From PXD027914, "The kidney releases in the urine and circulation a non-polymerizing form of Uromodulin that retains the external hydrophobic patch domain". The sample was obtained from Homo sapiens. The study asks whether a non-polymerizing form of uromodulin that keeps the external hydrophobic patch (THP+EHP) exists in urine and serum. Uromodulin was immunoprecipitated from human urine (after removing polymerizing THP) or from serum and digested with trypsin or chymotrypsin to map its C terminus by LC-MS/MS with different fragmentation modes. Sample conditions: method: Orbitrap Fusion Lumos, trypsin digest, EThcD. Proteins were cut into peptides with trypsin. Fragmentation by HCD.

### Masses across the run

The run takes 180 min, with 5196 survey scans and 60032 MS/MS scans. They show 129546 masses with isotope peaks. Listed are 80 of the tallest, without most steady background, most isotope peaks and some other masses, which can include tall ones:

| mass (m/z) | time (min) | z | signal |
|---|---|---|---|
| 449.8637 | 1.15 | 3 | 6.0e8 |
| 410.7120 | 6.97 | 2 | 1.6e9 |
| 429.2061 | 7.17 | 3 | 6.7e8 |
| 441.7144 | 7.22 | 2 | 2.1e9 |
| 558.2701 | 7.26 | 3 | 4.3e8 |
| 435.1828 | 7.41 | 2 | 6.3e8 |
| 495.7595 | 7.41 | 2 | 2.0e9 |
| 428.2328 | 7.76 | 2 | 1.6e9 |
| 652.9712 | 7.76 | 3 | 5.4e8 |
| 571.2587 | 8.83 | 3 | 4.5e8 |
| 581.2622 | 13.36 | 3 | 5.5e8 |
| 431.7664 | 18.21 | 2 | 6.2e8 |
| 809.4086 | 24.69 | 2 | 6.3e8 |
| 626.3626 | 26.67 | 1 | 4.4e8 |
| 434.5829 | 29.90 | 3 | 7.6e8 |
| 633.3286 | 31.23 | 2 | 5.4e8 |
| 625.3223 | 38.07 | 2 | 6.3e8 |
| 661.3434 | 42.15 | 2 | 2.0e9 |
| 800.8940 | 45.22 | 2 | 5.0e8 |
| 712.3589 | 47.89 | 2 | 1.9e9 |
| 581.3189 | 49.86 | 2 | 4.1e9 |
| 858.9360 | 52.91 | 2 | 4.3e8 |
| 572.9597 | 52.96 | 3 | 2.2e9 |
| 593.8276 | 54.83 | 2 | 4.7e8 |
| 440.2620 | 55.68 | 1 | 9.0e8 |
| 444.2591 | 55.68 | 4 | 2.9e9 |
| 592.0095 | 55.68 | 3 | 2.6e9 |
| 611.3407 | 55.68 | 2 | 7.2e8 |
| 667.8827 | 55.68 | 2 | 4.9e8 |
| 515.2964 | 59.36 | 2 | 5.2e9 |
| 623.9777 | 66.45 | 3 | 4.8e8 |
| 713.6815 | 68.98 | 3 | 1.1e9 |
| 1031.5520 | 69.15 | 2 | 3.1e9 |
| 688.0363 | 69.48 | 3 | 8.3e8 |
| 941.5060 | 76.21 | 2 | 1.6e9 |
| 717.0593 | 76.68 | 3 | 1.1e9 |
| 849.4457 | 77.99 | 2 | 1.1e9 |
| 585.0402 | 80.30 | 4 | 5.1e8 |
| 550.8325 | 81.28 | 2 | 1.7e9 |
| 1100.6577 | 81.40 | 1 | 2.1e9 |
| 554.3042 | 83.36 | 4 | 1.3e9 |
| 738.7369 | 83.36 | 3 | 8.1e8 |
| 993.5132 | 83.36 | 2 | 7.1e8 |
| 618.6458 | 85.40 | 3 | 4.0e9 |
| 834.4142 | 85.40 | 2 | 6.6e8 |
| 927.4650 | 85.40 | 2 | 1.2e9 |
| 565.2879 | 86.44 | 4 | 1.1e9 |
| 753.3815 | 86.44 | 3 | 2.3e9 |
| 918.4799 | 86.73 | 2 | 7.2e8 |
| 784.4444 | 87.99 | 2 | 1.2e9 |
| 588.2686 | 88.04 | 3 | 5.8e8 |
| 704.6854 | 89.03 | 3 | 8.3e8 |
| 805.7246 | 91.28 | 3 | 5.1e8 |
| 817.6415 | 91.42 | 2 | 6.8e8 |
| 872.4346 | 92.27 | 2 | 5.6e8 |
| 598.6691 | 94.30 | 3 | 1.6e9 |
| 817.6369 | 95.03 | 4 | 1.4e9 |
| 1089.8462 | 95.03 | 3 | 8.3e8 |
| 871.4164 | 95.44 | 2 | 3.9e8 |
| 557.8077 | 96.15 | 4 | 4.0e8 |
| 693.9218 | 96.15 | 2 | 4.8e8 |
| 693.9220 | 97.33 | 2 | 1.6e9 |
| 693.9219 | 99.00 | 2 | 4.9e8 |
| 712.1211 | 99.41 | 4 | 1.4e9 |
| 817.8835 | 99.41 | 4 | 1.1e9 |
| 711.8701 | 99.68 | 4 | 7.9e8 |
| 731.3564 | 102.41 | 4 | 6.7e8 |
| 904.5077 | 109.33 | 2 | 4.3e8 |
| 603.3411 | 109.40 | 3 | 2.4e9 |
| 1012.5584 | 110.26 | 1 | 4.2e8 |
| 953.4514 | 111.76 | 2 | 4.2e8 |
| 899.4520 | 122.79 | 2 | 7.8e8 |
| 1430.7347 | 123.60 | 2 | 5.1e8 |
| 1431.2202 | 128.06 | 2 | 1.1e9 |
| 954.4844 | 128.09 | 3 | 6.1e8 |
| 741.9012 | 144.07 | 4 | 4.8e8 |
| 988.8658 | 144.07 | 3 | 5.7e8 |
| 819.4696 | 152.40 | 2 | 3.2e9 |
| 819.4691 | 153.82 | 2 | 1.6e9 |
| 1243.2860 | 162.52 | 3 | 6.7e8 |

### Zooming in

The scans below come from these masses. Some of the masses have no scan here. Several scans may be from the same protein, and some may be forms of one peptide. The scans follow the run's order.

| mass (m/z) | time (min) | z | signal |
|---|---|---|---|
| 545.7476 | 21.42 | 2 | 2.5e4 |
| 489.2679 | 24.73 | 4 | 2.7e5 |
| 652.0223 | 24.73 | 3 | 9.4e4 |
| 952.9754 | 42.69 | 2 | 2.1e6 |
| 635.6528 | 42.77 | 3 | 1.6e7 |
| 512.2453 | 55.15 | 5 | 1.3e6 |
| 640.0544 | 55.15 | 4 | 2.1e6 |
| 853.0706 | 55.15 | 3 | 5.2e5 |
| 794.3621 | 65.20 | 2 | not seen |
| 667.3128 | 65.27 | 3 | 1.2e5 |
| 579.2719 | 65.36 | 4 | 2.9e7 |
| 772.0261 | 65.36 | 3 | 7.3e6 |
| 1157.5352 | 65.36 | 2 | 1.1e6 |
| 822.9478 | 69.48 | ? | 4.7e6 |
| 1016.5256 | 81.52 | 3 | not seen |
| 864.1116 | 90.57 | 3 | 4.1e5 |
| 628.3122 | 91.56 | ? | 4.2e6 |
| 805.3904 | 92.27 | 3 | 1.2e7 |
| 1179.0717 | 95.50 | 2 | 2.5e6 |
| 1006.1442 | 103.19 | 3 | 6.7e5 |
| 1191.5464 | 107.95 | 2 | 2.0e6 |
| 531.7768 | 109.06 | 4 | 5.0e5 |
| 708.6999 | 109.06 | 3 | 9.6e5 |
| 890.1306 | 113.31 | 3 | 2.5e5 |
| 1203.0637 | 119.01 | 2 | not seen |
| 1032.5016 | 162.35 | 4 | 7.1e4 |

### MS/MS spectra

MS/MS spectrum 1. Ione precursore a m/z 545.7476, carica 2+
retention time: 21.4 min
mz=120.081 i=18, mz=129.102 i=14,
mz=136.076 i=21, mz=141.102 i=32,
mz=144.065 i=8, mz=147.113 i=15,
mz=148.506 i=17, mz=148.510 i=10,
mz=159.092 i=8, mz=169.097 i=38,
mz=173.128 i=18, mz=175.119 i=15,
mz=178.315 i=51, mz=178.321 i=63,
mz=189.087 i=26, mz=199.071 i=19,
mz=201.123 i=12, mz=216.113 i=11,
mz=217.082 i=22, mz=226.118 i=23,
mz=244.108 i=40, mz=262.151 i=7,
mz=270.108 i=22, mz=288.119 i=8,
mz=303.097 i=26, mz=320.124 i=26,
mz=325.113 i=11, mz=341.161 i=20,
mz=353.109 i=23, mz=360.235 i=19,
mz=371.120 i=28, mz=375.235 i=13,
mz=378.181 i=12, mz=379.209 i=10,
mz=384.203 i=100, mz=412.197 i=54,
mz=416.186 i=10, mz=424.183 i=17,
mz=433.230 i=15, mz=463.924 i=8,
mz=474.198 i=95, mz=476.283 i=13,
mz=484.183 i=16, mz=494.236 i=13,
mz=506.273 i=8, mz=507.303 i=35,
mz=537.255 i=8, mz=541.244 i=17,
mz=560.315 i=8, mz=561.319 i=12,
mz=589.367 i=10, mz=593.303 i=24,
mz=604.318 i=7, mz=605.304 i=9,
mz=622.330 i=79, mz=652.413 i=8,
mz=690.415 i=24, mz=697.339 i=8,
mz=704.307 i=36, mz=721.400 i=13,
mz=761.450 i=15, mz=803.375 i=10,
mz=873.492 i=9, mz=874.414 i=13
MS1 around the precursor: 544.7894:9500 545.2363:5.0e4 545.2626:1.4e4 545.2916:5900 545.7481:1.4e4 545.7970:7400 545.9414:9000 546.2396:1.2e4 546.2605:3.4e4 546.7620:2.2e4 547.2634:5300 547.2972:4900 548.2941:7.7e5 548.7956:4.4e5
Identified fragments: y1 +K (147.113), y3 +C(cam)A (378.181), y4 +Y (541.244), y5 +Y (704.307), y6 +V (803.375), y7 +A (874.414), b2 +DT (217.082), b3 +A (288.119), y1-H2O (129.102), y2-NH3 (201.123), b2-H2O (199.071), b3-H2O (270.108), a2 (189.087), immonium Y (136.076)
Top hit: DTAVYYC(cam)AK
Match probability: 99%

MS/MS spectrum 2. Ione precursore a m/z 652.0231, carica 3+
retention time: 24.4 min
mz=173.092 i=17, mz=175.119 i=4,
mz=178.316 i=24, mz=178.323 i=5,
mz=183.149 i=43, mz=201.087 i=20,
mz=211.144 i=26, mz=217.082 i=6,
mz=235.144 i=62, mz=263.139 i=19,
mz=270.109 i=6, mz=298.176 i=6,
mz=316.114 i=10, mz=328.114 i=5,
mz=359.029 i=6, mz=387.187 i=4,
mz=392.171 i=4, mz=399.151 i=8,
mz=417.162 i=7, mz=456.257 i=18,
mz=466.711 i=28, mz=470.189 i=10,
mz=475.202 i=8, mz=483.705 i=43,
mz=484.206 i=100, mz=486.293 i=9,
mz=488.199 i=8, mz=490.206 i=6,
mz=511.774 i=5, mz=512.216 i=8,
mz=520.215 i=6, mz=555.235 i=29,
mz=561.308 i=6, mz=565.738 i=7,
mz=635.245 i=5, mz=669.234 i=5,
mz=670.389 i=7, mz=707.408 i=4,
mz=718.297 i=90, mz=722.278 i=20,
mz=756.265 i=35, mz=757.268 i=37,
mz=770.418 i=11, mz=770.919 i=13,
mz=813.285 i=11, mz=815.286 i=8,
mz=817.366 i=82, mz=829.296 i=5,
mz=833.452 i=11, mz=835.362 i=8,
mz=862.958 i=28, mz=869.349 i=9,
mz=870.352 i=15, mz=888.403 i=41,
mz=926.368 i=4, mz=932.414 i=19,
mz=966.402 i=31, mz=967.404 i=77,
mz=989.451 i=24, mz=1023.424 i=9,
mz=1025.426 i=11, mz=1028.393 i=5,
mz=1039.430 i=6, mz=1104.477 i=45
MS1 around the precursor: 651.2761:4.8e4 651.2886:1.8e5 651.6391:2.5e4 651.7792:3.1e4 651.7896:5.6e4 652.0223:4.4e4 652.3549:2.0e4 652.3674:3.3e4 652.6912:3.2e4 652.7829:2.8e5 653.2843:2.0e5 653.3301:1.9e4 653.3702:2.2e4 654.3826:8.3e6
Identified fragments: y1 +R (175.119), y4 +PPS (456.257), y6 +TL (670.389), y7 +Y (833.452), y13^2 (770.418), y15^2 +GQ (862.958), b9^2 (511.774), b10^2 +V (561.308), y13^2 iso1 (770.919)
Top hit: TKGQPREPQVYTLPPSR
Match probability: 90%

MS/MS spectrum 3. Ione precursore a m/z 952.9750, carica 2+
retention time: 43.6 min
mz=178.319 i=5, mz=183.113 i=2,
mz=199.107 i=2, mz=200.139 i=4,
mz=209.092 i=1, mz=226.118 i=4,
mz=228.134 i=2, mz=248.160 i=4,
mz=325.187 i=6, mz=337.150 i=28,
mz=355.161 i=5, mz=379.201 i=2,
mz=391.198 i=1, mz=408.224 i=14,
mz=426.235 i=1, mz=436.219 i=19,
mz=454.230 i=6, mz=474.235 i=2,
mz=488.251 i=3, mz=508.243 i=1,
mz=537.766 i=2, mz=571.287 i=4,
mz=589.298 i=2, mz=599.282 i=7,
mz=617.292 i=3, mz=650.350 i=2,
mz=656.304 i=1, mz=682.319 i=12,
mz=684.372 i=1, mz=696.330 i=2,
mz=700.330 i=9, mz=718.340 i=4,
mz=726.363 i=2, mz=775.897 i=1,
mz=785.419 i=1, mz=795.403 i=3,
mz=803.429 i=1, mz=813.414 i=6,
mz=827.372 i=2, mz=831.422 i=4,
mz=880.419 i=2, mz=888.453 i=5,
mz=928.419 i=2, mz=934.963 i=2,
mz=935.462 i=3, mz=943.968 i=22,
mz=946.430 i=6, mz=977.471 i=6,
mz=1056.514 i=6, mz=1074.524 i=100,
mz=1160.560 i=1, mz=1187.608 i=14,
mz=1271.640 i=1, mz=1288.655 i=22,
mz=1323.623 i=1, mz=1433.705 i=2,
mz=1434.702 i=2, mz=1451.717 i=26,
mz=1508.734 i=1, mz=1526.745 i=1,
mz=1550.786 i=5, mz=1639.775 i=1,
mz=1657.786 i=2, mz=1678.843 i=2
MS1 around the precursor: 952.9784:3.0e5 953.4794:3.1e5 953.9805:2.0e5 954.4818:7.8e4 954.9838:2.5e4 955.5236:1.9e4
Identified fragments: y2 +TK (248.160), y3 +M (379.201), y4 +E (508.243), y7 +SRE (880.419), y8 +P (977.471), y9 +P (1074.524), y9^2 (537.766), y10 +L (1187.608), y11 +T (1288.655), y12 +Y (1451.717), y12^2 (726.363), y13 +V (1550.786), y13^2 (775.897), y14 +Q (1678.843), y15^2 +P (888.453), b3 +EPQ (355.161), b4 +V (454.230), b5 +Y (617.292), b6 +T (718.340), b7 +L (831.422), b13 (1526.745), b14 +M (1657.786), y9-H2O (1056.514), y11-NH3 (1271.640), y12-H2O (1433.705), y12-NH3 (1434.702), b2-H2O (209.092), b3-H2O (337.150), b4-H2O (436.219), b5-H2O (599.282), b6-H2O (700.330), b7-H2O (813.414), b13-H2O (1508.734), b14-H2O (1639.775), a2 (199.107), a4 (426.235), a5 (589.298), a7 (803.429), p-H2O^2 (943.968), int QV-CO (200.139), int PQ (226.118), int QV (228.134), int PQV (325.187), int QVY (391.198), int PQVY (488.251), int PPSREE (696.330)
Top hit: EPQVYTLPPSREEMTK
Match probability: 99%

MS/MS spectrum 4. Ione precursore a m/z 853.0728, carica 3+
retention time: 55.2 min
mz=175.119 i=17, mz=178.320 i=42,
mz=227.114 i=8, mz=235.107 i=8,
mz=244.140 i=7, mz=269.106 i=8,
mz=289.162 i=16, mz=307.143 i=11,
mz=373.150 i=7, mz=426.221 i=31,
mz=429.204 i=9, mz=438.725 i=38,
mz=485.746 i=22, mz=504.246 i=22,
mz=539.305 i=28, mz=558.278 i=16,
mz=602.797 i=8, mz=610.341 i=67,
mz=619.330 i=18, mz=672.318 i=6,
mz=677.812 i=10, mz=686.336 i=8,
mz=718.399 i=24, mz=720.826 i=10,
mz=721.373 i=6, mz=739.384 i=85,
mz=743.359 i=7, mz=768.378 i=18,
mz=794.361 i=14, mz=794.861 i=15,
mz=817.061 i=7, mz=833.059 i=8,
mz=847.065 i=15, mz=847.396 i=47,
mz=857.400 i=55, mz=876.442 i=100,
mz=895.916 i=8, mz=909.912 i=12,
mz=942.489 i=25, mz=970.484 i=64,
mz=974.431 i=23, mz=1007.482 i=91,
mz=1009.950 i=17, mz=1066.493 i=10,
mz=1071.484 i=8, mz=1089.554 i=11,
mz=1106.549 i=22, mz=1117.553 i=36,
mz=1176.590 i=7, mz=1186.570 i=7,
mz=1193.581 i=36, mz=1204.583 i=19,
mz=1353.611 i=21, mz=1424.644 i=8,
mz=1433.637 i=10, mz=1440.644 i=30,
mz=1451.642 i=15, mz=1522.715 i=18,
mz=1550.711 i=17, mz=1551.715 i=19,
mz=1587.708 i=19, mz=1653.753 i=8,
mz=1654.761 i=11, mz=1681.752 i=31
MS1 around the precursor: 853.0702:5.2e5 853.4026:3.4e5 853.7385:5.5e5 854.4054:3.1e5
Identified fragments: y1 +R (175.119), y2 +N (289.162), y3 +H (426.221), y4 +L (539.305), y5 +A (610.341), y6 +E (739.384), y7 +H (876.442), y7^2 (438.725), y8 +M (1007.482), y8^2 (504.246), y9 +V (1106.549), y10 +S (1193.581), y11 +C(cam) (1353.611), y12 +S (1440.644), y12^2 (720.826), y13 +F (1587.708), y13^2 (794.361), b2 +SR (244.140), b4 +WQ (558.278), b5 +Q (686.336), b6 +G (743.359), b7 +N (857.400), b7^2 (429.204), b8 +I (970.484), b8^2 (485.746), b9 +F (1117.553), b10 +S (1204.583), b10^2 (602.797), b12 +C(cam)S (1451.642), b13 +V (1550.711), b14 +M (1681.752), b15^2 +H (909.912), b16^2 +E (974.431), b17^2 +A (1009.950), b18^2 +L (1066.493), y6-H2O (721.373), b2-NH3 (227.114), b10-H2O (1186.570), b12-H2O (1433.637), a8 (942.489), a9 (1089.554), a10 (1176.590), a13 (1522.715), a14 (1653.753), p-H2O^3 (847.065), p-NH3^3 (847.396), int FS (235.107), int MH (269.106), y13^2 iso1 (794.861), b13 iso1 (1551.715), a14 iso1 (1654.761)
Top hit: SRWQQGNIFSC(cam)SVMHEALHNR
Match probability: 99%

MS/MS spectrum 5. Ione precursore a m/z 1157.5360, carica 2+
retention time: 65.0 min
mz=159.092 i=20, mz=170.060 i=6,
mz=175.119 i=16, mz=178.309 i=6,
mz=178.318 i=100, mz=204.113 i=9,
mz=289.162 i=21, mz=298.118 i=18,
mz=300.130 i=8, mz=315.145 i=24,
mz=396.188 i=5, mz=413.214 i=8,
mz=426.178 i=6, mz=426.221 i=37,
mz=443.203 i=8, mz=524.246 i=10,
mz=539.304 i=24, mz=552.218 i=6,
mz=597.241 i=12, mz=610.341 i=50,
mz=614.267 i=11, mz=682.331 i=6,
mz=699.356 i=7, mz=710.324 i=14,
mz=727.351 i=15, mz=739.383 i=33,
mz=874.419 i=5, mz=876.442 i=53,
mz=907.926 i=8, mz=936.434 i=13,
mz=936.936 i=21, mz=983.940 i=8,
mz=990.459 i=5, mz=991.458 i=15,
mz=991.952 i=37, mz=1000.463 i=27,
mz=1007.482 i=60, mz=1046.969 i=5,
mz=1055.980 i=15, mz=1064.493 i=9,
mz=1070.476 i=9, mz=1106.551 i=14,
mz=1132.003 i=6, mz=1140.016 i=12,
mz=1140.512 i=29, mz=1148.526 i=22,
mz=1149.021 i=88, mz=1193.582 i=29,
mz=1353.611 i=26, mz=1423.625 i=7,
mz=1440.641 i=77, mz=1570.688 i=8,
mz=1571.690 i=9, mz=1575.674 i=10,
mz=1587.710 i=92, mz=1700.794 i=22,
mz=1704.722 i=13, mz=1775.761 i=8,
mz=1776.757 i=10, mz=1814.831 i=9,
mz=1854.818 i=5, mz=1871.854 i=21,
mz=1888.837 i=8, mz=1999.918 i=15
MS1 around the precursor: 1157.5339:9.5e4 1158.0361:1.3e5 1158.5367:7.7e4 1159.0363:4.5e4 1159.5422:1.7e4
Relative to scan 4, the neutral mass is about 243.14 Da lighter. Recurring here: that scan's y6, y7, y8, y9, y10, y11, y12 and y13. Shifted by that mass: that scan's b4 to 315.145 (b2 here), b5 to 443.203 (b3 here), b7 to 614.267 (b5 here), b8 to 727.351 (b6 here), b9 to 874.419 (b7 here).
Identified fragments: y1 +R (175.119), y2 +N (289.162), y3 +H (426.221), y4 +L (539.304), y5 +A (610.341), y6 +E (739.383), y7 +H (876.442), y8 +M (1007.482), y9 +V (1106.551), y10 +S (1193.582), y11 +C(cam) (1353.611), y12 +S (1440.641), y13 +F (1587.710), y14 +I (1700.794), y15 +N (1814.831), y15^2 (907.926), y16 +G (1871.854), y16^2 (936.434), y17 +Q (1999.918), y17^2 (1000.463), y18^2 +Q (1064.493), b2 +WQ (315.145), b3 +Q (443.203), b5 +GN (614.267), b6 +I (727.351), b7 +F (874.419), b13 (1575.674), b14 +E (1704.722), b15 +A (1775.761), b16 +L (1888.837), b18^2 +HN (1070.476), y8-NH3 (990.459), y12-NH3 (1423.625), y13-NH3 (1570.688), y16-NH3 (1854.818), y17-H2O^2 (991.458), y17-NH3^2 (991.952), y18-NH3^2 (1055.980), b2-NH3 (298.118), b3-NH3 (426.178), b5-NH3 (597.241), b6-NH3 (710.324), a6 (699.356), p-H2O^2 (1148.526), p-NH3^2 (1149.021), int QGN (300.130), int QGNI (413.214), immonium W (159.092), y16^2 iso1 (936.936), y13-NH3 iso1 (1571.690), b15 iso1 (1776.757)
Top hit: WQQGNIFSC(cam)SVMHEALHNR
Match probability: 99%

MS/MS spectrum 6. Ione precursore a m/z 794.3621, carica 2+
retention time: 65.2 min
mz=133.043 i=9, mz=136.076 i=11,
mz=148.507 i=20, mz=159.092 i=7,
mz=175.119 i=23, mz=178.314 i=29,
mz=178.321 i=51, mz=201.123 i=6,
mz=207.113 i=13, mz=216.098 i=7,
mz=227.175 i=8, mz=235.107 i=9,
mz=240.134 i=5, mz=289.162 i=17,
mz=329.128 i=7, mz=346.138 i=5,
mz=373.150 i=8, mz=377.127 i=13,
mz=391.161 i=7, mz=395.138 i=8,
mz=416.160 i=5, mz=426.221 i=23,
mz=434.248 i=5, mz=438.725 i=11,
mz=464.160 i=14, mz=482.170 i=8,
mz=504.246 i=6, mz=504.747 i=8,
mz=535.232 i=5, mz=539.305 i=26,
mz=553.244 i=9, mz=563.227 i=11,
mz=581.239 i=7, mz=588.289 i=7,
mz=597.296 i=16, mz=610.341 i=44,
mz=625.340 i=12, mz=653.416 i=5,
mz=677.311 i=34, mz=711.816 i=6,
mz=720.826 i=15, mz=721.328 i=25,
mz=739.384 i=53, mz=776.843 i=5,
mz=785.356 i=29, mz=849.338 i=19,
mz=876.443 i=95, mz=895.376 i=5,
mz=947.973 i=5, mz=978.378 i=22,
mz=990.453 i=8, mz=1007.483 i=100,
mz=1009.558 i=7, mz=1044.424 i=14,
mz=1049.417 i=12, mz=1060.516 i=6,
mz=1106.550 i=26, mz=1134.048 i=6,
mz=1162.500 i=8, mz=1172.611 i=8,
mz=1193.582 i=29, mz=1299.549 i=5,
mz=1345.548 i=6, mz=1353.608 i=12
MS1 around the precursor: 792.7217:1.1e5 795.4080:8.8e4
Against scan 5, this peptide measures about 726.35 Da lighter. Shared peaks include that scan's y4, y5, y6, y7, y8, y9, y10 and y11. Moved by the same mass: scan 5's b13 to 849.338 (b7 here), b14 to 978.378 (b8 here), b15 to 1049.417 (b9 here), b16 to 1162.500 (b10 here).
Identified fragments: y1 +R (175.119), y2 +N (289.162), y3 +H (426.221), y4 +L (539.305), y5 +A (610.341), y6 +E (739.384), y7 +H (876.443), y7^2 (438.725), y8 +M (1007.483), y8^2 (504.246), y9 +V (1106.550), y10 +S (1193.582), y10^2 (597.296), y11 +C(cam) (1353.608), y11^2 (677.311), y12^2 +S (720.826), b2 +FS (235.107), b3 +C(cam) (395.138), b4 +S (482.170), b5 +V (581.239), b7 +MH (849.338), b8 +E (978.378), b9 +A (1049.417), b10 +L (1162.500), b11 +H (1299.549), y8-NH3 (990.453), y10-H2O^2 (588.289), y12-H2O^2 (711.816), b3-H2O (377.127), b4-H2O (464.160), b5-H2O (563.227), a2 (207.113), a5 (553.244), p-H2O^2 (785.356), immonium C(cam) (133.043), y12^2 iso1 (721.328)
Top hit: FSC(cam)SVMHEALHNR
Match probability: 99%

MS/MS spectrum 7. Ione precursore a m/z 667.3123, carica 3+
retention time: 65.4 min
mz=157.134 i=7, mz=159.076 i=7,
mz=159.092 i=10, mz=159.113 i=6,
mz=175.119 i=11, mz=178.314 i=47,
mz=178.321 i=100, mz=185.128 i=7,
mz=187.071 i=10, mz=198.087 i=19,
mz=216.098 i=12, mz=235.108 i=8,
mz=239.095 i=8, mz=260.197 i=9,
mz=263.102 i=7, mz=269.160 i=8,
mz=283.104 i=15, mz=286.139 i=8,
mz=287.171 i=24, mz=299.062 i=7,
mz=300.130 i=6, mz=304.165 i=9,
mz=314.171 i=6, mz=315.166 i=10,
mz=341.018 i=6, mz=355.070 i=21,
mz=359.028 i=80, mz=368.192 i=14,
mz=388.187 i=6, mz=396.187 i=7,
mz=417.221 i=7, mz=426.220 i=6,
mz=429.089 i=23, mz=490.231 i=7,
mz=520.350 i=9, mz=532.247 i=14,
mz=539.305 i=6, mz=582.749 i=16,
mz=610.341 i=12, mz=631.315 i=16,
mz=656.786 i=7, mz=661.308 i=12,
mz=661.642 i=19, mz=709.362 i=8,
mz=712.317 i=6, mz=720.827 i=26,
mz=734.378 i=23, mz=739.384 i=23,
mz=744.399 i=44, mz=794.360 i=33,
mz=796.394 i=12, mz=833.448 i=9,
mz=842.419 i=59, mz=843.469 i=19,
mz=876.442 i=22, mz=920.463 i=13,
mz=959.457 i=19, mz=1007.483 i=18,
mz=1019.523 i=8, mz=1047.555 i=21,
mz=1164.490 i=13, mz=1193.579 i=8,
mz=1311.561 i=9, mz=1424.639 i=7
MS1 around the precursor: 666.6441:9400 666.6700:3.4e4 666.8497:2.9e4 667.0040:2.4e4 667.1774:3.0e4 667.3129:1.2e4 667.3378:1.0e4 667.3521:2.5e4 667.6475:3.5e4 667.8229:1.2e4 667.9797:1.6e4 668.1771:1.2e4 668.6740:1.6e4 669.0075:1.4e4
Relative to scan 5, this peptide measures about 314.14 Da lighter. Recurring here: scan 5's y1, y3, y4, y5, y6, y7, y8 and y10. Moved by the same mass: scan 5's b5 to 300.130 (b3 here).
Identified fragments: y1 +R (175.119), y3 +HN (426.220), y4 +L (539.305), y5 +A (610.341), y6 +E (739.384), y7 +H (876.442), y8 +M (1007.483), y10 +SV (1193.579), y12^2 +SC(cam) (720.827), y13^2 +F (794.360), b3 +QGN (300.130), y12-NH3^2 (712.317), b3-NH3 (283.104), b4-NH3 (396.187), p-H2O^3 (661.308), p-NH3^3 (661.642), int EAL (314.171)
Top hit: QGNIFSC(cam)SVMHEALHNR
Match probability: 99%

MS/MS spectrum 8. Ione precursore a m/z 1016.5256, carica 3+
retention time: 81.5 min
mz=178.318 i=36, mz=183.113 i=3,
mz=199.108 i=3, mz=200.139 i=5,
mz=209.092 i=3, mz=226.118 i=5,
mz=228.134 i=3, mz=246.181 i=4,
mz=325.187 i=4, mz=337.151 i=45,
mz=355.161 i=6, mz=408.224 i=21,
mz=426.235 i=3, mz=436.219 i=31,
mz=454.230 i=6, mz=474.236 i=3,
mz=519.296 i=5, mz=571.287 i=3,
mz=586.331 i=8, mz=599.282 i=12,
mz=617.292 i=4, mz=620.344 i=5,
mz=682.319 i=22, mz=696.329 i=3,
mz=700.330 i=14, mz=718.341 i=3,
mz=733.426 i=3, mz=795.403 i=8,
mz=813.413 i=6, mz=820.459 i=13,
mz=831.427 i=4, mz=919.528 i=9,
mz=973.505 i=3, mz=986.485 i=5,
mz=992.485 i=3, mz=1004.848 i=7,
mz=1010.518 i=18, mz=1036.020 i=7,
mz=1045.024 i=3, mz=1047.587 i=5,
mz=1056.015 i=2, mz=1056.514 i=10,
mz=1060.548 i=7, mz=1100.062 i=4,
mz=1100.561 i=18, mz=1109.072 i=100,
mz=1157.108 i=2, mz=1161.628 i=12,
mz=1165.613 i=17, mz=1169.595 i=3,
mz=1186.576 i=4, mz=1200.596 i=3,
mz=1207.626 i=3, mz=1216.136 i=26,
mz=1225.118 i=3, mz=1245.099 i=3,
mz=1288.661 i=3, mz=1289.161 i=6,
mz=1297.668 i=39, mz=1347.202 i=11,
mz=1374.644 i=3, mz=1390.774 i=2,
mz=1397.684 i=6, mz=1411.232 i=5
Relative to scan 3, this peptide measures about 1142.62 Da heavier. Shared peaks include that scan's b3, b4, b5, b6 and b7. Shifted by that mass, divided by the ion's charge: that scan's y2 to 1390.774 (y12 here), y9^2 to 1109.072 (y19^2 here), y12^2 to 1297.668 (y22^2 here), y13^2 to 1347.202 (y23^2 here).
Identified fragments: y2 +VK (246.181), y4 +C(cam)L (519.296), y5 +T (620.344), y6 +L (733.426), y7 +S (820.459), y8 +V (919.528), y9 +Q (1047.587), y10 +N (1161.628), y12 +TK (1390.774), y18^2 (1060.548), y19^2 +P (1109.072), y20^2 +L (1165.613), y21^2 +T (1216.136), y22^2 +Y (1297.668), y23^2 +V (1347.202), y24^2 +Q (1411.232), y25^3 +P (973.505), b3 +EPQ (355.161), b4 +V (454.230), b5 +Y (617.292), b6 +T (718.341), b7 +L (831.427), y19-H2O^2 (1100.062), y19-NH3^2 (1100.561), y20-NH3^2 (1157.108), y21-NH3^2 (1207.626), y22-H2O^2 (1288.661), y22-NH3^2 (1289.161), b2-H2O (209.092), b3-H2O (337.151), b4-H2O (436.219), b5-H2O (599.282), b6-H2O (700.330), b7-H2O (813.413), b17-NH3^2 (992.485), b18-H2O^2 (1056.015), b18-NH3^2 (1056.514), a2 (199.108), a4 (426.235), p-H2O^3 (1010.518), int QV-CO (200.139), int PQ (226.118), int QV (228.134), int PQV (325.187), int TC(cam)LV (474.236), int PPSREE (696.329)
Top hit: EPQVYTLPPSREEMTKNQVSLTC(cam)LVK
Match probability: 99%

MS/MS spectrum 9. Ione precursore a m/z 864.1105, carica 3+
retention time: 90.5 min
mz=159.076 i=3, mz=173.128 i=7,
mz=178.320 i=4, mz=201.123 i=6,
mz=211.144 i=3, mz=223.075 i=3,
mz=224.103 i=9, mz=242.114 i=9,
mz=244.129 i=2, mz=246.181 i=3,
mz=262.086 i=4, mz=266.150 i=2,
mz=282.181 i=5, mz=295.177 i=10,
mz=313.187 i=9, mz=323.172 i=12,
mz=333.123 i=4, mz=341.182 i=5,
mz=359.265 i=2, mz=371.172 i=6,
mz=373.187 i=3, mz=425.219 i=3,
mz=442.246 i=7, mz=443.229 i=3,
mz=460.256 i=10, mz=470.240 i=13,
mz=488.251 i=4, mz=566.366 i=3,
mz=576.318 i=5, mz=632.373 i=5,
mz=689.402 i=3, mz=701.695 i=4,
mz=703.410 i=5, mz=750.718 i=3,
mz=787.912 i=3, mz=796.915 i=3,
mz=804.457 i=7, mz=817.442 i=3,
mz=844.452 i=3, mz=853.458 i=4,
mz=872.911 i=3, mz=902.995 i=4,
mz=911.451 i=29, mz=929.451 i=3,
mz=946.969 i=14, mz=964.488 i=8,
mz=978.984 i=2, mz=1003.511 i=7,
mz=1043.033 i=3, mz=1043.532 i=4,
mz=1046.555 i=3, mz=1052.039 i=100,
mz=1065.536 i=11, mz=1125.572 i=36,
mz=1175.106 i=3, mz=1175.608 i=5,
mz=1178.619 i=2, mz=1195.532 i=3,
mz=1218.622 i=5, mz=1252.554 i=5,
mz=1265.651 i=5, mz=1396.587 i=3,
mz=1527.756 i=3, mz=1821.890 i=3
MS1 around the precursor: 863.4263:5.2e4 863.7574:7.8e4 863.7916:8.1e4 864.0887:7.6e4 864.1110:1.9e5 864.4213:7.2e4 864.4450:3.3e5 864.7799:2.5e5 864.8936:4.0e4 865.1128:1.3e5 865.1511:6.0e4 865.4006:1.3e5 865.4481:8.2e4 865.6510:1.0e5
Identified fragments: y2 +VK (246.181), y3 +L (359.265), y5 +GC(cam) (576.318), y6 +L (689.402), y18 (1821.890), y18^2 (911.451), y19^2 +A (946.969), y20^2 +L (1003.511), y21^2 +P (1052.039), y22^2 +F (1125.572), y23^2 +V (1175.106), y24^2 +S (1218.622), b3 +GPS (242.114), b4 +V (341.182), b5 +F (488.251), y21-H2O^2 (1043.033), y21-NH3^2 (1043.532), b3-H2O (224.103), b4-H2O (323.172), b5-H2O (470.240), a4 (313.187), a5 (460.256), int GT (159.076), int PL (211.144), int TAA (244.129), int PLA (282.181), int C(cam)LV (373.187), y23^2 iso1 (1175.608)
Top hit: GPSVFPLAPC(cam)SRSTSGGTAALGC(cam)LVK
Match probability: 90%

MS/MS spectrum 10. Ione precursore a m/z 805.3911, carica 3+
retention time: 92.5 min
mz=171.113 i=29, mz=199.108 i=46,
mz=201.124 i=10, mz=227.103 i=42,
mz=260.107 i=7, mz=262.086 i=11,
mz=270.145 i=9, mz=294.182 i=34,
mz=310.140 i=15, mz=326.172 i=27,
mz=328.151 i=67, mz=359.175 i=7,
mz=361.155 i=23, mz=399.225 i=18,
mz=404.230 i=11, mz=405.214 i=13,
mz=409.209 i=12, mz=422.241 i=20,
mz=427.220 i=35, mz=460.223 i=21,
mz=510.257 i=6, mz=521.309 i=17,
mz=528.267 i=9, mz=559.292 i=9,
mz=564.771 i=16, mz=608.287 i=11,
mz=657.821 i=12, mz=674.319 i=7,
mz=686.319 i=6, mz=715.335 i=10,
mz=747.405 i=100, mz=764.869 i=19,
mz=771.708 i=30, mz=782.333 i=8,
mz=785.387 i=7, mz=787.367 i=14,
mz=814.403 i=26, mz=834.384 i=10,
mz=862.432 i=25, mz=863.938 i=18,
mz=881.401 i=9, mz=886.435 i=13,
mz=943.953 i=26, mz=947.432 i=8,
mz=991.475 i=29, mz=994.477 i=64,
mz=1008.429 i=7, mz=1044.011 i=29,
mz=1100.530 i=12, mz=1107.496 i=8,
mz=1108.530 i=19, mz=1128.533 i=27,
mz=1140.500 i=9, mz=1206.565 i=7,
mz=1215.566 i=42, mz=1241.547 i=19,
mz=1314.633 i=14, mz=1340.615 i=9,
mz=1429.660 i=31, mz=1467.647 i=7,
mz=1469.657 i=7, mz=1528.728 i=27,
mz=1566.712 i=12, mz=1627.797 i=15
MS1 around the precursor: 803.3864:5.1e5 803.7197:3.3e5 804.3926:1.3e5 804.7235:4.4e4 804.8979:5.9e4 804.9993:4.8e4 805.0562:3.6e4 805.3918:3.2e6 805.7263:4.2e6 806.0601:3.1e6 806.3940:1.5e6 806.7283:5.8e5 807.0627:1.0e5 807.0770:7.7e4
Identified fragments: y2 +FK (294.182), y3 +Q (422.241), y4 +V (521.309), y6 +PE (747.405), y7 +D (862.432), y8 +E (991.475), y9 +H (1128.533), y9^2 (564.771), y10 +S (1215.566), y10^2 (608.287), y11 +V (1314.633), y11^2 (657.821), y12 +D (1429.660), y12^2 (715.335), y13 +V (1528.728), y13^2 (764.869), y14 +V (1627.797), y14^2 (814.403), y15^2 +V (863.938), y16^2 +C(cam) (943.953), y17^2 +T (994.477), y18^2 +V (1044.011), y19^2 +E (1108.530), y20^3 +P (771.708), b2 +TP (199.108), b3 +E (328.151), b4 +V (427.220), b5 +T (528.267), b7 +C(cam)V (787.367), b8 +V (886.435), b10 +VD (1100.530), b15^2 (834.384), b17^2 +PE (947.432), y3-H2O (404.230), y3-NH3 (405.214), b3-H2O (310.140), b4-H2O (409.209), b5-H2O (510.257), a2 (171.113), a4 (399.225), int VT (201.124), int PE (227.103), int C(cam)V (260.107), int TC(cam) (262.086), int PEV (326.172), int C(cam)VV (359.175), int VTC(cam) (361.155), int VTC(cam)V (460.223), int PEVTC(cam)V (686.319)
Top hit: TPEVTC(cam)VVVDVSHEDPEVQFK
Match probability: 99%

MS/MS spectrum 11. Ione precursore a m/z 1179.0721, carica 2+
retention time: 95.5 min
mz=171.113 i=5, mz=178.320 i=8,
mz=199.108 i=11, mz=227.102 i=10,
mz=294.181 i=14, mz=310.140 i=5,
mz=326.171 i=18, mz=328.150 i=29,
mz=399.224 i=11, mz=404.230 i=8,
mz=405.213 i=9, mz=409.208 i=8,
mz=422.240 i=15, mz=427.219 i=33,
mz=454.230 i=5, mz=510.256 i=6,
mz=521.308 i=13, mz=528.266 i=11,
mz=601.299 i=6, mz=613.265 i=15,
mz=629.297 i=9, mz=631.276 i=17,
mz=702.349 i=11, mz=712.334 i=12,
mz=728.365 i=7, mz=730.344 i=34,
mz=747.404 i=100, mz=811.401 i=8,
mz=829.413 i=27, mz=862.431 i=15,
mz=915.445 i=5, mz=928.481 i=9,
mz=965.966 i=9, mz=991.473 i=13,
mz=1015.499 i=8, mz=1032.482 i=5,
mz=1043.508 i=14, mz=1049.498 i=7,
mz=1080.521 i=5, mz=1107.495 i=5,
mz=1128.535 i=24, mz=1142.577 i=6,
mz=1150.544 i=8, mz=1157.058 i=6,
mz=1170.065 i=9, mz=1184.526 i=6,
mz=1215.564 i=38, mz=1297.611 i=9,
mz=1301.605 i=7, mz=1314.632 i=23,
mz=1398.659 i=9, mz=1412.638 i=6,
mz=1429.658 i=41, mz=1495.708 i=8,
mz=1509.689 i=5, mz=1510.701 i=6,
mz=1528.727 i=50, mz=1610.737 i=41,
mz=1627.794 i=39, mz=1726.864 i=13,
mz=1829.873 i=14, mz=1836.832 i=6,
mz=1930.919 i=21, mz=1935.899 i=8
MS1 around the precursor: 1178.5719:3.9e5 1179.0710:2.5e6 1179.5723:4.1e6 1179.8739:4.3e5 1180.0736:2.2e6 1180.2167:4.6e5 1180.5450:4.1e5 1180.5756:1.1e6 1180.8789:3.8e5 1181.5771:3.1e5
Against scan 10, the neutral mass is about 57.02 Da lighter. The peaks in common include that scan's y7, y8, y9, y10, y11, y12, y13 and y14. Moved by the same mass, divided by the ion's charge: scan 10's b7 to 730.344, b8 to 829.413, b10 to 1043.508, y16^2 to 915.445, y17^2 to 965.966.
Identified fragments: y2 +FK (294.181), y3 +Q (422.240), y4 +V (521.308), y6 +PE (747.404), y7 +D (862.431), y8 +E (991.473), y9 +H (1128.535), y10 +S (1215.564), y11 +V (1314.632), y12 +D (1429.658), y13 +V (1528.727), y14 +V (1627.794), y15 +V (1726.864), y16 +C (1829.873), y16^2 (915.445), y17 +T (1930.919), y17^2 (965.966), y18^2 +V (1015.499), b2 +TP (199.108), b3 +E (328.150), b4 +V (427.219), b5 +T (528.266), b6 +C (631.276), b7 +V (730.344), b8 +V (829.413), b9 +V (928.481), b10 +D (1043.508), b11 +V (1142.577), b14 +SHE (1495.708), b15 +D (1610.737), b17 +PE (1836.832), b18 +V (1935.899), b19^2 +Q (1032.482), y3-H2O (404.230), y3-NH3 (405.213), y11-NH3 (1297.611), y12-NH3 (1412.638), b3-H2O (310.140), b4-H2O (409.208), b5-H2O (510.256), b6-H2O (613.265), b7-H2O (712.334), b8-H2O (811.401), a2 (171.113), a4 (399.224), a7 (702.349), p-H2O^2 (1170.065), int PE (227.102), int PEV (326.171), int PEVQ (454.230), int PEVQF (601.299), int PEVTCV (629.297)
Top hit: TPEVTCVVVDVSHEDPEVQFK
Match probability: 99%

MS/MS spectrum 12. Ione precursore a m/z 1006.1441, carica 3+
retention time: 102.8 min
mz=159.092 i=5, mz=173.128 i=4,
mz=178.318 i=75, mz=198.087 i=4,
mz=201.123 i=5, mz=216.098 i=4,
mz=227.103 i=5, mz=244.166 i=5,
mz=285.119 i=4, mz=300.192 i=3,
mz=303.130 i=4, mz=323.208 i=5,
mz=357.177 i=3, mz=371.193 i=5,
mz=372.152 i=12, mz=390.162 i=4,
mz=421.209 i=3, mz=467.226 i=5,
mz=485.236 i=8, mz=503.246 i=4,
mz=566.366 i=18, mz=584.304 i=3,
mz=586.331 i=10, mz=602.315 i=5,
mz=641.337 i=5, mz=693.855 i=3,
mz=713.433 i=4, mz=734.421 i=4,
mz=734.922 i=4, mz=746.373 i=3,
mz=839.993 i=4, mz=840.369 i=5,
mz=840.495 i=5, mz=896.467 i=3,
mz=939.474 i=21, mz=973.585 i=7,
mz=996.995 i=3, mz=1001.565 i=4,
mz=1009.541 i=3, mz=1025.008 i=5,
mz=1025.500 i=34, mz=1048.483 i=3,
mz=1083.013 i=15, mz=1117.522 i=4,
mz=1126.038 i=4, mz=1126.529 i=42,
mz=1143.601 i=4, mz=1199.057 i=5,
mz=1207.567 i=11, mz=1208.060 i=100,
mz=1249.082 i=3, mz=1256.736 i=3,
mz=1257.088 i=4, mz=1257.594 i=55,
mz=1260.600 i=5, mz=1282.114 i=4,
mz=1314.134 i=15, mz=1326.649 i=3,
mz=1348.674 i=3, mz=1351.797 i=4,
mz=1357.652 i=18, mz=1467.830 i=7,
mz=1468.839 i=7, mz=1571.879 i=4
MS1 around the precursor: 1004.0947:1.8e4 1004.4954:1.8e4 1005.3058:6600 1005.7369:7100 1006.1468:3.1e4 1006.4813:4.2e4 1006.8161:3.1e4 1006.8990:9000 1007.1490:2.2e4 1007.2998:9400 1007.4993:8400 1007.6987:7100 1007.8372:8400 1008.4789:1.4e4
Identified fragments: y6 (641.337), y11^2 (693.855), y15^2 (939.474), y16^2 +N(deam) (996.995), y17^2 +G (1025.500), y18^2 +D (1083.013), y19^2 +S (1126.529), y20^2 +Y (1208.060), y21^2 +V (1257.594), y22^2 +L (1314.134), y23^2 +S (1357.652), b3 +SSQ (303.130), b4 +S (390.162), b5 +L (503.246), b6 +V (602.315), y19-H2O^2 (1117.522), y20-H2O^2 (1199.057), y21-NH3^2 (1249.082), b3-H2O (285.119), b4-H2O (372.152), b5-H2O (485.236), b6-H2O (584.304), int SL-CO (173.128), int SQ-H2O (198.087), int SL (201.123), int SQ (216.098), int SLV (300.192), int PGQSP (467.226), immonium W (159.092)
Top hit: SSQSLVYSDGN(deam)TYLNWFQQRPGQSPR
Match probability: 85%

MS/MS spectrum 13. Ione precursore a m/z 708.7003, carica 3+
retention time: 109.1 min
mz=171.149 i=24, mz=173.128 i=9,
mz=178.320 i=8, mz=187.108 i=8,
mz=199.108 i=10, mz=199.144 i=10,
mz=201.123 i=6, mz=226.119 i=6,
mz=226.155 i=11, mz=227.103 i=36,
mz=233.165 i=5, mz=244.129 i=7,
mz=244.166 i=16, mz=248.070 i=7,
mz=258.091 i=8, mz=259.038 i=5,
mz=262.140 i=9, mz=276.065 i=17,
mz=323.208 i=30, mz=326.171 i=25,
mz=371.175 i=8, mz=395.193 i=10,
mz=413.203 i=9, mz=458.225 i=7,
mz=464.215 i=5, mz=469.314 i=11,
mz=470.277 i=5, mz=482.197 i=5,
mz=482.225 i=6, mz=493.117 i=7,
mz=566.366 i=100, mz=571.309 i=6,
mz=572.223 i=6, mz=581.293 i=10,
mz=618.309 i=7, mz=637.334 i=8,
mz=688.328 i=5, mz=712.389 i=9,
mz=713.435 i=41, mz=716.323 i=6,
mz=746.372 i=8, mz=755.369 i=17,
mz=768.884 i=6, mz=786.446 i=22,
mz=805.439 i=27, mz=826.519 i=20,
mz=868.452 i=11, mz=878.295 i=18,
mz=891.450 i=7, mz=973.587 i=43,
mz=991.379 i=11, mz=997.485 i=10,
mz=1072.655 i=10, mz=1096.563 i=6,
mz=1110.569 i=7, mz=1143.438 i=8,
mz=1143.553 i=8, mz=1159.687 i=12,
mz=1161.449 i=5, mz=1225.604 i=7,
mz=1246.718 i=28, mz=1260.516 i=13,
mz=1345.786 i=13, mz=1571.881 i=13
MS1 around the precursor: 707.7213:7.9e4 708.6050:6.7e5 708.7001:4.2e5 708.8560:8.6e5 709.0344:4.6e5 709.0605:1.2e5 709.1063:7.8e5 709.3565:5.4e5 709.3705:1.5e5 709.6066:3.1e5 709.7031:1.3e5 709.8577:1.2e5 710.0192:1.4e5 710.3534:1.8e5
Identified fragments: y2 +N(deam)K (262.140), y5 +QVE (618.309), y6 +H (755.369), y7 +L (868.452), y9 +DI (1096.563), y10 +E (1225.604), y15^2 (891.450), y16^3 +K (637.334), b4 (458.225), b5 +L (571.309), b10 (1143.553), y2-H2O (244.129), y13-NH3^2 (768.884), b3-NH3 (326.171), a2 (187.108)
Top hit: VDKDLQSLEDILHQVEN(deam)K
Match probability: 85%

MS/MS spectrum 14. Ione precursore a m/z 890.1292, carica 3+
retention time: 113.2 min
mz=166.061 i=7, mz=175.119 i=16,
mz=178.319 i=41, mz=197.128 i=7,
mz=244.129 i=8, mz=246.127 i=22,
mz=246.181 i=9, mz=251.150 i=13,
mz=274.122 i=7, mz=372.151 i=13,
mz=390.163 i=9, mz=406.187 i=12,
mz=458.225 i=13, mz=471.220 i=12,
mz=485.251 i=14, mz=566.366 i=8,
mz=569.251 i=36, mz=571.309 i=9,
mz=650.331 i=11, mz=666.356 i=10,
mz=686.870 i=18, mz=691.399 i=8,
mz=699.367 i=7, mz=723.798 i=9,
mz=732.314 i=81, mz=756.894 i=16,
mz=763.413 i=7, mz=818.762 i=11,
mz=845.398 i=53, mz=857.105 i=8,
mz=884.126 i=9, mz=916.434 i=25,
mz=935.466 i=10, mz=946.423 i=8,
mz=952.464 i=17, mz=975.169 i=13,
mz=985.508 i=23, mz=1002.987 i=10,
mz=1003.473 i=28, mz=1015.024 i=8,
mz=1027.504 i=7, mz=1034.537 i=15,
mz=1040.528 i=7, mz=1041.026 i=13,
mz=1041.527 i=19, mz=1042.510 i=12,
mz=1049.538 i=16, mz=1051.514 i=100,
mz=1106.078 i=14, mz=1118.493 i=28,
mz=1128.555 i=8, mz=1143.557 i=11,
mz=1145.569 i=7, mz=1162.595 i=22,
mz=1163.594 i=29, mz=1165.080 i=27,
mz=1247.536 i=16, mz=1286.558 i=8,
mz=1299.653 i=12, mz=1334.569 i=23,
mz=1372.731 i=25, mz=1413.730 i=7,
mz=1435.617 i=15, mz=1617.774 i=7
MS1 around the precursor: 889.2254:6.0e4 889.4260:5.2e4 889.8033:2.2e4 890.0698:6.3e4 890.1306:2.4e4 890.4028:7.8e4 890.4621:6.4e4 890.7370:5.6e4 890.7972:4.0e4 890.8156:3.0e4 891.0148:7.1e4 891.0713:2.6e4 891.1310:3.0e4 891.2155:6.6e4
Against scan 13, this peptide measures about 544.29 Da heavier. The peaks in common include scan 13's b4, b5 and b10. Moved by the same mass, divided by the ion's charge: scan 13's y5 to 1162.595 (y10 here), y6 to 1299.653 (y11 here), y15^2 to 1163.594 (y20^2 here), y16^3 to 818.762 (y21^3 here).
Identified fragments: y2 +VK (246.181), y6 (691.399), y8 +EN(deam) (935.466), y9 +V (1034.537), y10 +Q (1162.595), y11 +H (1299.653), y11^2 (650.331), y13^2 +IL (763.413), y17^2 (985.508), y18^2 +Q (1049.538), y19^2 +L (1106.078), y20^2 +D (1163.594), y21^3 +K (818.762), y22^3 +D (857.105), b4 (458.225), b5 +L (571.309), b6 +Q (699.367), b10 (1143.557), y10-NH3 (1145.569), y18-H2O^2 (1040.528), y18-NH3^2 (1041.026), p-H2O^3 (884.126), y18-NH3^2 iso1 (1041.527)
Top hit: VDKDLQSLEDILHQVEN(deam)KTSEVK
Match probability: 98%

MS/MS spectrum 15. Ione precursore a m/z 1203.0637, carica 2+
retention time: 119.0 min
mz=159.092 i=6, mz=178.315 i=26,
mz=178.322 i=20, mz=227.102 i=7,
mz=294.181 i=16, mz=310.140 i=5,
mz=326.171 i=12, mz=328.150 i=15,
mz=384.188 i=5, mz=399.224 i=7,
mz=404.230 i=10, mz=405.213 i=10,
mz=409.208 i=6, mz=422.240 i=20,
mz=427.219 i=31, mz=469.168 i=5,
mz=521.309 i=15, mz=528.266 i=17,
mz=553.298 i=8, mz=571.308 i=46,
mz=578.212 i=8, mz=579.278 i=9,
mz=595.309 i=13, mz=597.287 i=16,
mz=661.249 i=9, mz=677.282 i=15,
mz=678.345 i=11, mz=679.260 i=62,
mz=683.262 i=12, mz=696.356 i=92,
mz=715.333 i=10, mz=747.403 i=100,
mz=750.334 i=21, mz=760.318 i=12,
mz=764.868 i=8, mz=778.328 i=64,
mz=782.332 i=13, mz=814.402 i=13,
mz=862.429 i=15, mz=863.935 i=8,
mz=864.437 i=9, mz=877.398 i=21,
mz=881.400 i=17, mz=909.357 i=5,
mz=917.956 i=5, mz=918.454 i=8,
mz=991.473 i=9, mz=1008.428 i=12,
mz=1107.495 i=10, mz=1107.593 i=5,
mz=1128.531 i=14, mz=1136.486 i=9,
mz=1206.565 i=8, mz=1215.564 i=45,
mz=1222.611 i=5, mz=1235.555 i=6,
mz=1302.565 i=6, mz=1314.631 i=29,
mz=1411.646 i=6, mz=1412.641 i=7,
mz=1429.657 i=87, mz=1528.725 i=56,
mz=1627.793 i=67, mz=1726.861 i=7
Relative to scan 10, this peptide measures about 9.04 Da lighter. Shared peaks include scan 10's y11, y12, y12^2, y13, y13^2, y14, y14^2 and y15^2. Shifted by that mass: that scan's b7 to 778.328, b8 to 877.398.
Identified fragments: y2 +FK (294.181), y3 +Q (422.240), y4 +V (521.309), y6 +PE (747.403), y7 +D (862.429), y8 +E (991.473), y9 +H (1128.531), y10 +S (1215.564), y11 +V (1314.631), y12 +D (1429.657), y12^2 (715.333), y13 +V (1528.725), y13^2 (764.868), y14 +V (1627.793), y14^2 (814.402), y15 +V (1726.861), y15^2 (863.935), b3 +TPE (328.150), b4 +V (427.219), b5 +T (528.266), b6 +C(triox) (679.260), b7 +V (778.328), b8 +V (877.398), y3-H2O (404.230), y3-NH3 (405.213), y12-H2O (1411.646), y12-NH3 (1412.641), b3-H2O (310.140), b4-H2O (409.208), b6-H2O (661.249), b7-H2O (760.318), a4 (399.224), a7 (750.334), int PE (227.102), int PEV (326.171), int SHED (469.168), int PEVTC(triox) (578.212), int PEVTC(triox)V (677.282), y15^2 iso1 (864.437)
Top hit: TPEVTC(triox)VVVDVSHEDPEVQFK
Match probability: 90%

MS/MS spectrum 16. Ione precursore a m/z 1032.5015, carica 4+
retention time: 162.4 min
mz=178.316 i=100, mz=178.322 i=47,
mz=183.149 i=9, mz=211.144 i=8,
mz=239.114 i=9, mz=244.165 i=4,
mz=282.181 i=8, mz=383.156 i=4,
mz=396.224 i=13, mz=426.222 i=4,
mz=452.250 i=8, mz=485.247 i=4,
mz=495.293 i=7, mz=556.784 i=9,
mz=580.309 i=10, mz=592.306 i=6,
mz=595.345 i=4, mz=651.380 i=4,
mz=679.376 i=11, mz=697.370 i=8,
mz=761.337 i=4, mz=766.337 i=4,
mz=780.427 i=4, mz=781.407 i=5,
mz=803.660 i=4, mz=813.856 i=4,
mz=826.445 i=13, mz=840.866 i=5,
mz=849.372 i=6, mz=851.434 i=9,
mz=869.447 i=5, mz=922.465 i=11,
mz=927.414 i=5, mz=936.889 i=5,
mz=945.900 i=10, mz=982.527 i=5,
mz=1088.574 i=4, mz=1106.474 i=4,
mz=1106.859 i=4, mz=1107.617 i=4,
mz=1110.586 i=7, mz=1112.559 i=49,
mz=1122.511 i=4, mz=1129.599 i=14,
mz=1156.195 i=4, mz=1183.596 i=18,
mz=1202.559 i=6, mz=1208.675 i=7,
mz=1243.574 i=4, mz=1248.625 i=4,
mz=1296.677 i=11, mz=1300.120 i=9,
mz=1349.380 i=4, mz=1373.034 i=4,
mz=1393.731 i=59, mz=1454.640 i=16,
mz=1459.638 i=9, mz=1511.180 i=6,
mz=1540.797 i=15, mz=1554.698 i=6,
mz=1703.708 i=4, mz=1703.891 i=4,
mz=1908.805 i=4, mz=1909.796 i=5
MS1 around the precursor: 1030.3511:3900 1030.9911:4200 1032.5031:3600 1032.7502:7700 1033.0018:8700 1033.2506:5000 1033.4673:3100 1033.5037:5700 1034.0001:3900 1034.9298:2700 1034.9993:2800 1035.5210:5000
Identified fragments: y5 (595.345), y7 +AD (781.407), y10 +PSF (1112.559), y10^2 (556.784), y11 +A (1183.596), y11^2 (592.306), y12 +I (1296.677), y13 +P (1393.731), y13^2 (697.370), y14 +F (1540.797), b8 (922.465), b11 +SM(ox)S (1243.574), b13 +SE (1459.638), b17 (1908.805), b17-H2O^2 (945.900), int PIA (282.181), int PGIQ (396.224), int PSPGI (452.250), int PGIQV (495.293), int PSPGIQ (580.309), b17 iso1 (1909.796)
Top hit: GIFFDKN(deam)VSM(ox)SSEC(cam)STTPSPGIQVFPIAPSFADTFLSK
Match probability: 80%

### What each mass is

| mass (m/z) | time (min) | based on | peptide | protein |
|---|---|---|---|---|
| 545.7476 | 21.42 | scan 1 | DTAVYYC(cam)AK | IGHV3-23 (or a close relative) |
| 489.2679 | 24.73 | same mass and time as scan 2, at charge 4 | TKGQPREPQVYTLPPSR | IGHG3 (or a close relative) |
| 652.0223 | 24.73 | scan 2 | TKGQPREPQVYTLPPSR | IGHG3 (or a close relative) |
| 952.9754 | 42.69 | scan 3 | EPQVYTLPPSREEMTK | IGHG3 (or a close relative) |
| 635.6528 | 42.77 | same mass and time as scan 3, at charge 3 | EPQVYTLPPSREEMTK | IGHG3 (or a close relative) |
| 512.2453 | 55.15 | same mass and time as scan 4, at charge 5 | SRWQQGNIFSC(cam)SVMHEALHNR | IGHG3 |
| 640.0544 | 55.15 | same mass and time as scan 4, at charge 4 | SRWQQGNIFSC(cam)SVMHEALHNR | IGHG3 |
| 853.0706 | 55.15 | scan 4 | SRWQQGNIFSC(cam)SVMHEALHNR | IGHG3 |
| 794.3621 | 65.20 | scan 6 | FSC(cam)SVMHEALHNR | IGHG3 |
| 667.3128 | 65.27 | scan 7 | QGNIFSC(cam)SVMHEALHNR | IGHG3 |
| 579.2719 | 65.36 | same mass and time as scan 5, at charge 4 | WQQGNIFSC(cam)SVMHEALHNR | IGHG3 |
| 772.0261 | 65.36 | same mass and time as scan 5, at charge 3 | WQQGNIFSC(cam)SVMHEALHNR | IGHG3 |
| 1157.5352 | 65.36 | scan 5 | WQQGNIFSC(cam)SVMHEALHNR | IGHG3 |
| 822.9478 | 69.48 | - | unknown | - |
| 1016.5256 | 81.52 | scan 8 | EPQVYTLPPSREEMTKNQVSLTC(cam)LVK | IGHG3 (or a close relative) |
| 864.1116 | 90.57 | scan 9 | GPSVFPLAPC(cam)SRSTSGGTAALGC(cam)LVK | IGHG3 |
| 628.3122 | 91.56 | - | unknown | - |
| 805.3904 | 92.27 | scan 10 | TPEVTC(cam)VVVDVSHEDPEVQFK | IGHG3 |
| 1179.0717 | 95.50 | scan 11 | TPEVTCVVVDVSHEDPEVQFK | IGHG3 |
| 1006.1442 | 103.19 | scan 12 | SSQSLVYSDGN(deam)TYLNWFQQRPGQSPR | IGKV2-30 (or a close relative) |
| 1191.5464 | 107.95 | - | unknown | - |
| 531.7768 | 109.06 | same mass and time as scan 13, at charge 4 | VDKDLQSLEDILHQVEN(deam)K | FGG |
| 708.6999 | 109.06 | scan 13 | VDKDLQSLEDILHQVEN(deam)K | FGG |
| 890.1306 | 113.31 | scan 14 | VDKDLQSLEDILHQVEN(deam)KTSEVK | FGG |
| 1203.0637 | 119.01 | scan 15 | TPEVTC(triox)VVVDVSHEDPEVQFK | IGHG3 |
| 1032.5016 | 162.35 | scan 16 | GIFFDKN(deam)VSM(ox)SSEC(cam)STTPSPGIQVFPIAPSFADTFLSK (uncertain) | - |

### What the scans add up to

- Scans 2, 3, 4, 5, 6, 7, 8, 9, 10, 11 and 15: 9 peptides of Immunoglobulin heavy constant gamma 3 (IGHG3, P01860). These scans cover residues 5-30, 186-206, 269-300 and 345-365 of its 446 residues. 3 of the peptides could also come from a close relative.
- Scans 13 and 14: 2 peptides of Fibrinogen gamma chain (FGG, P02679). These scans cover residues 62-84 of its 453 residues.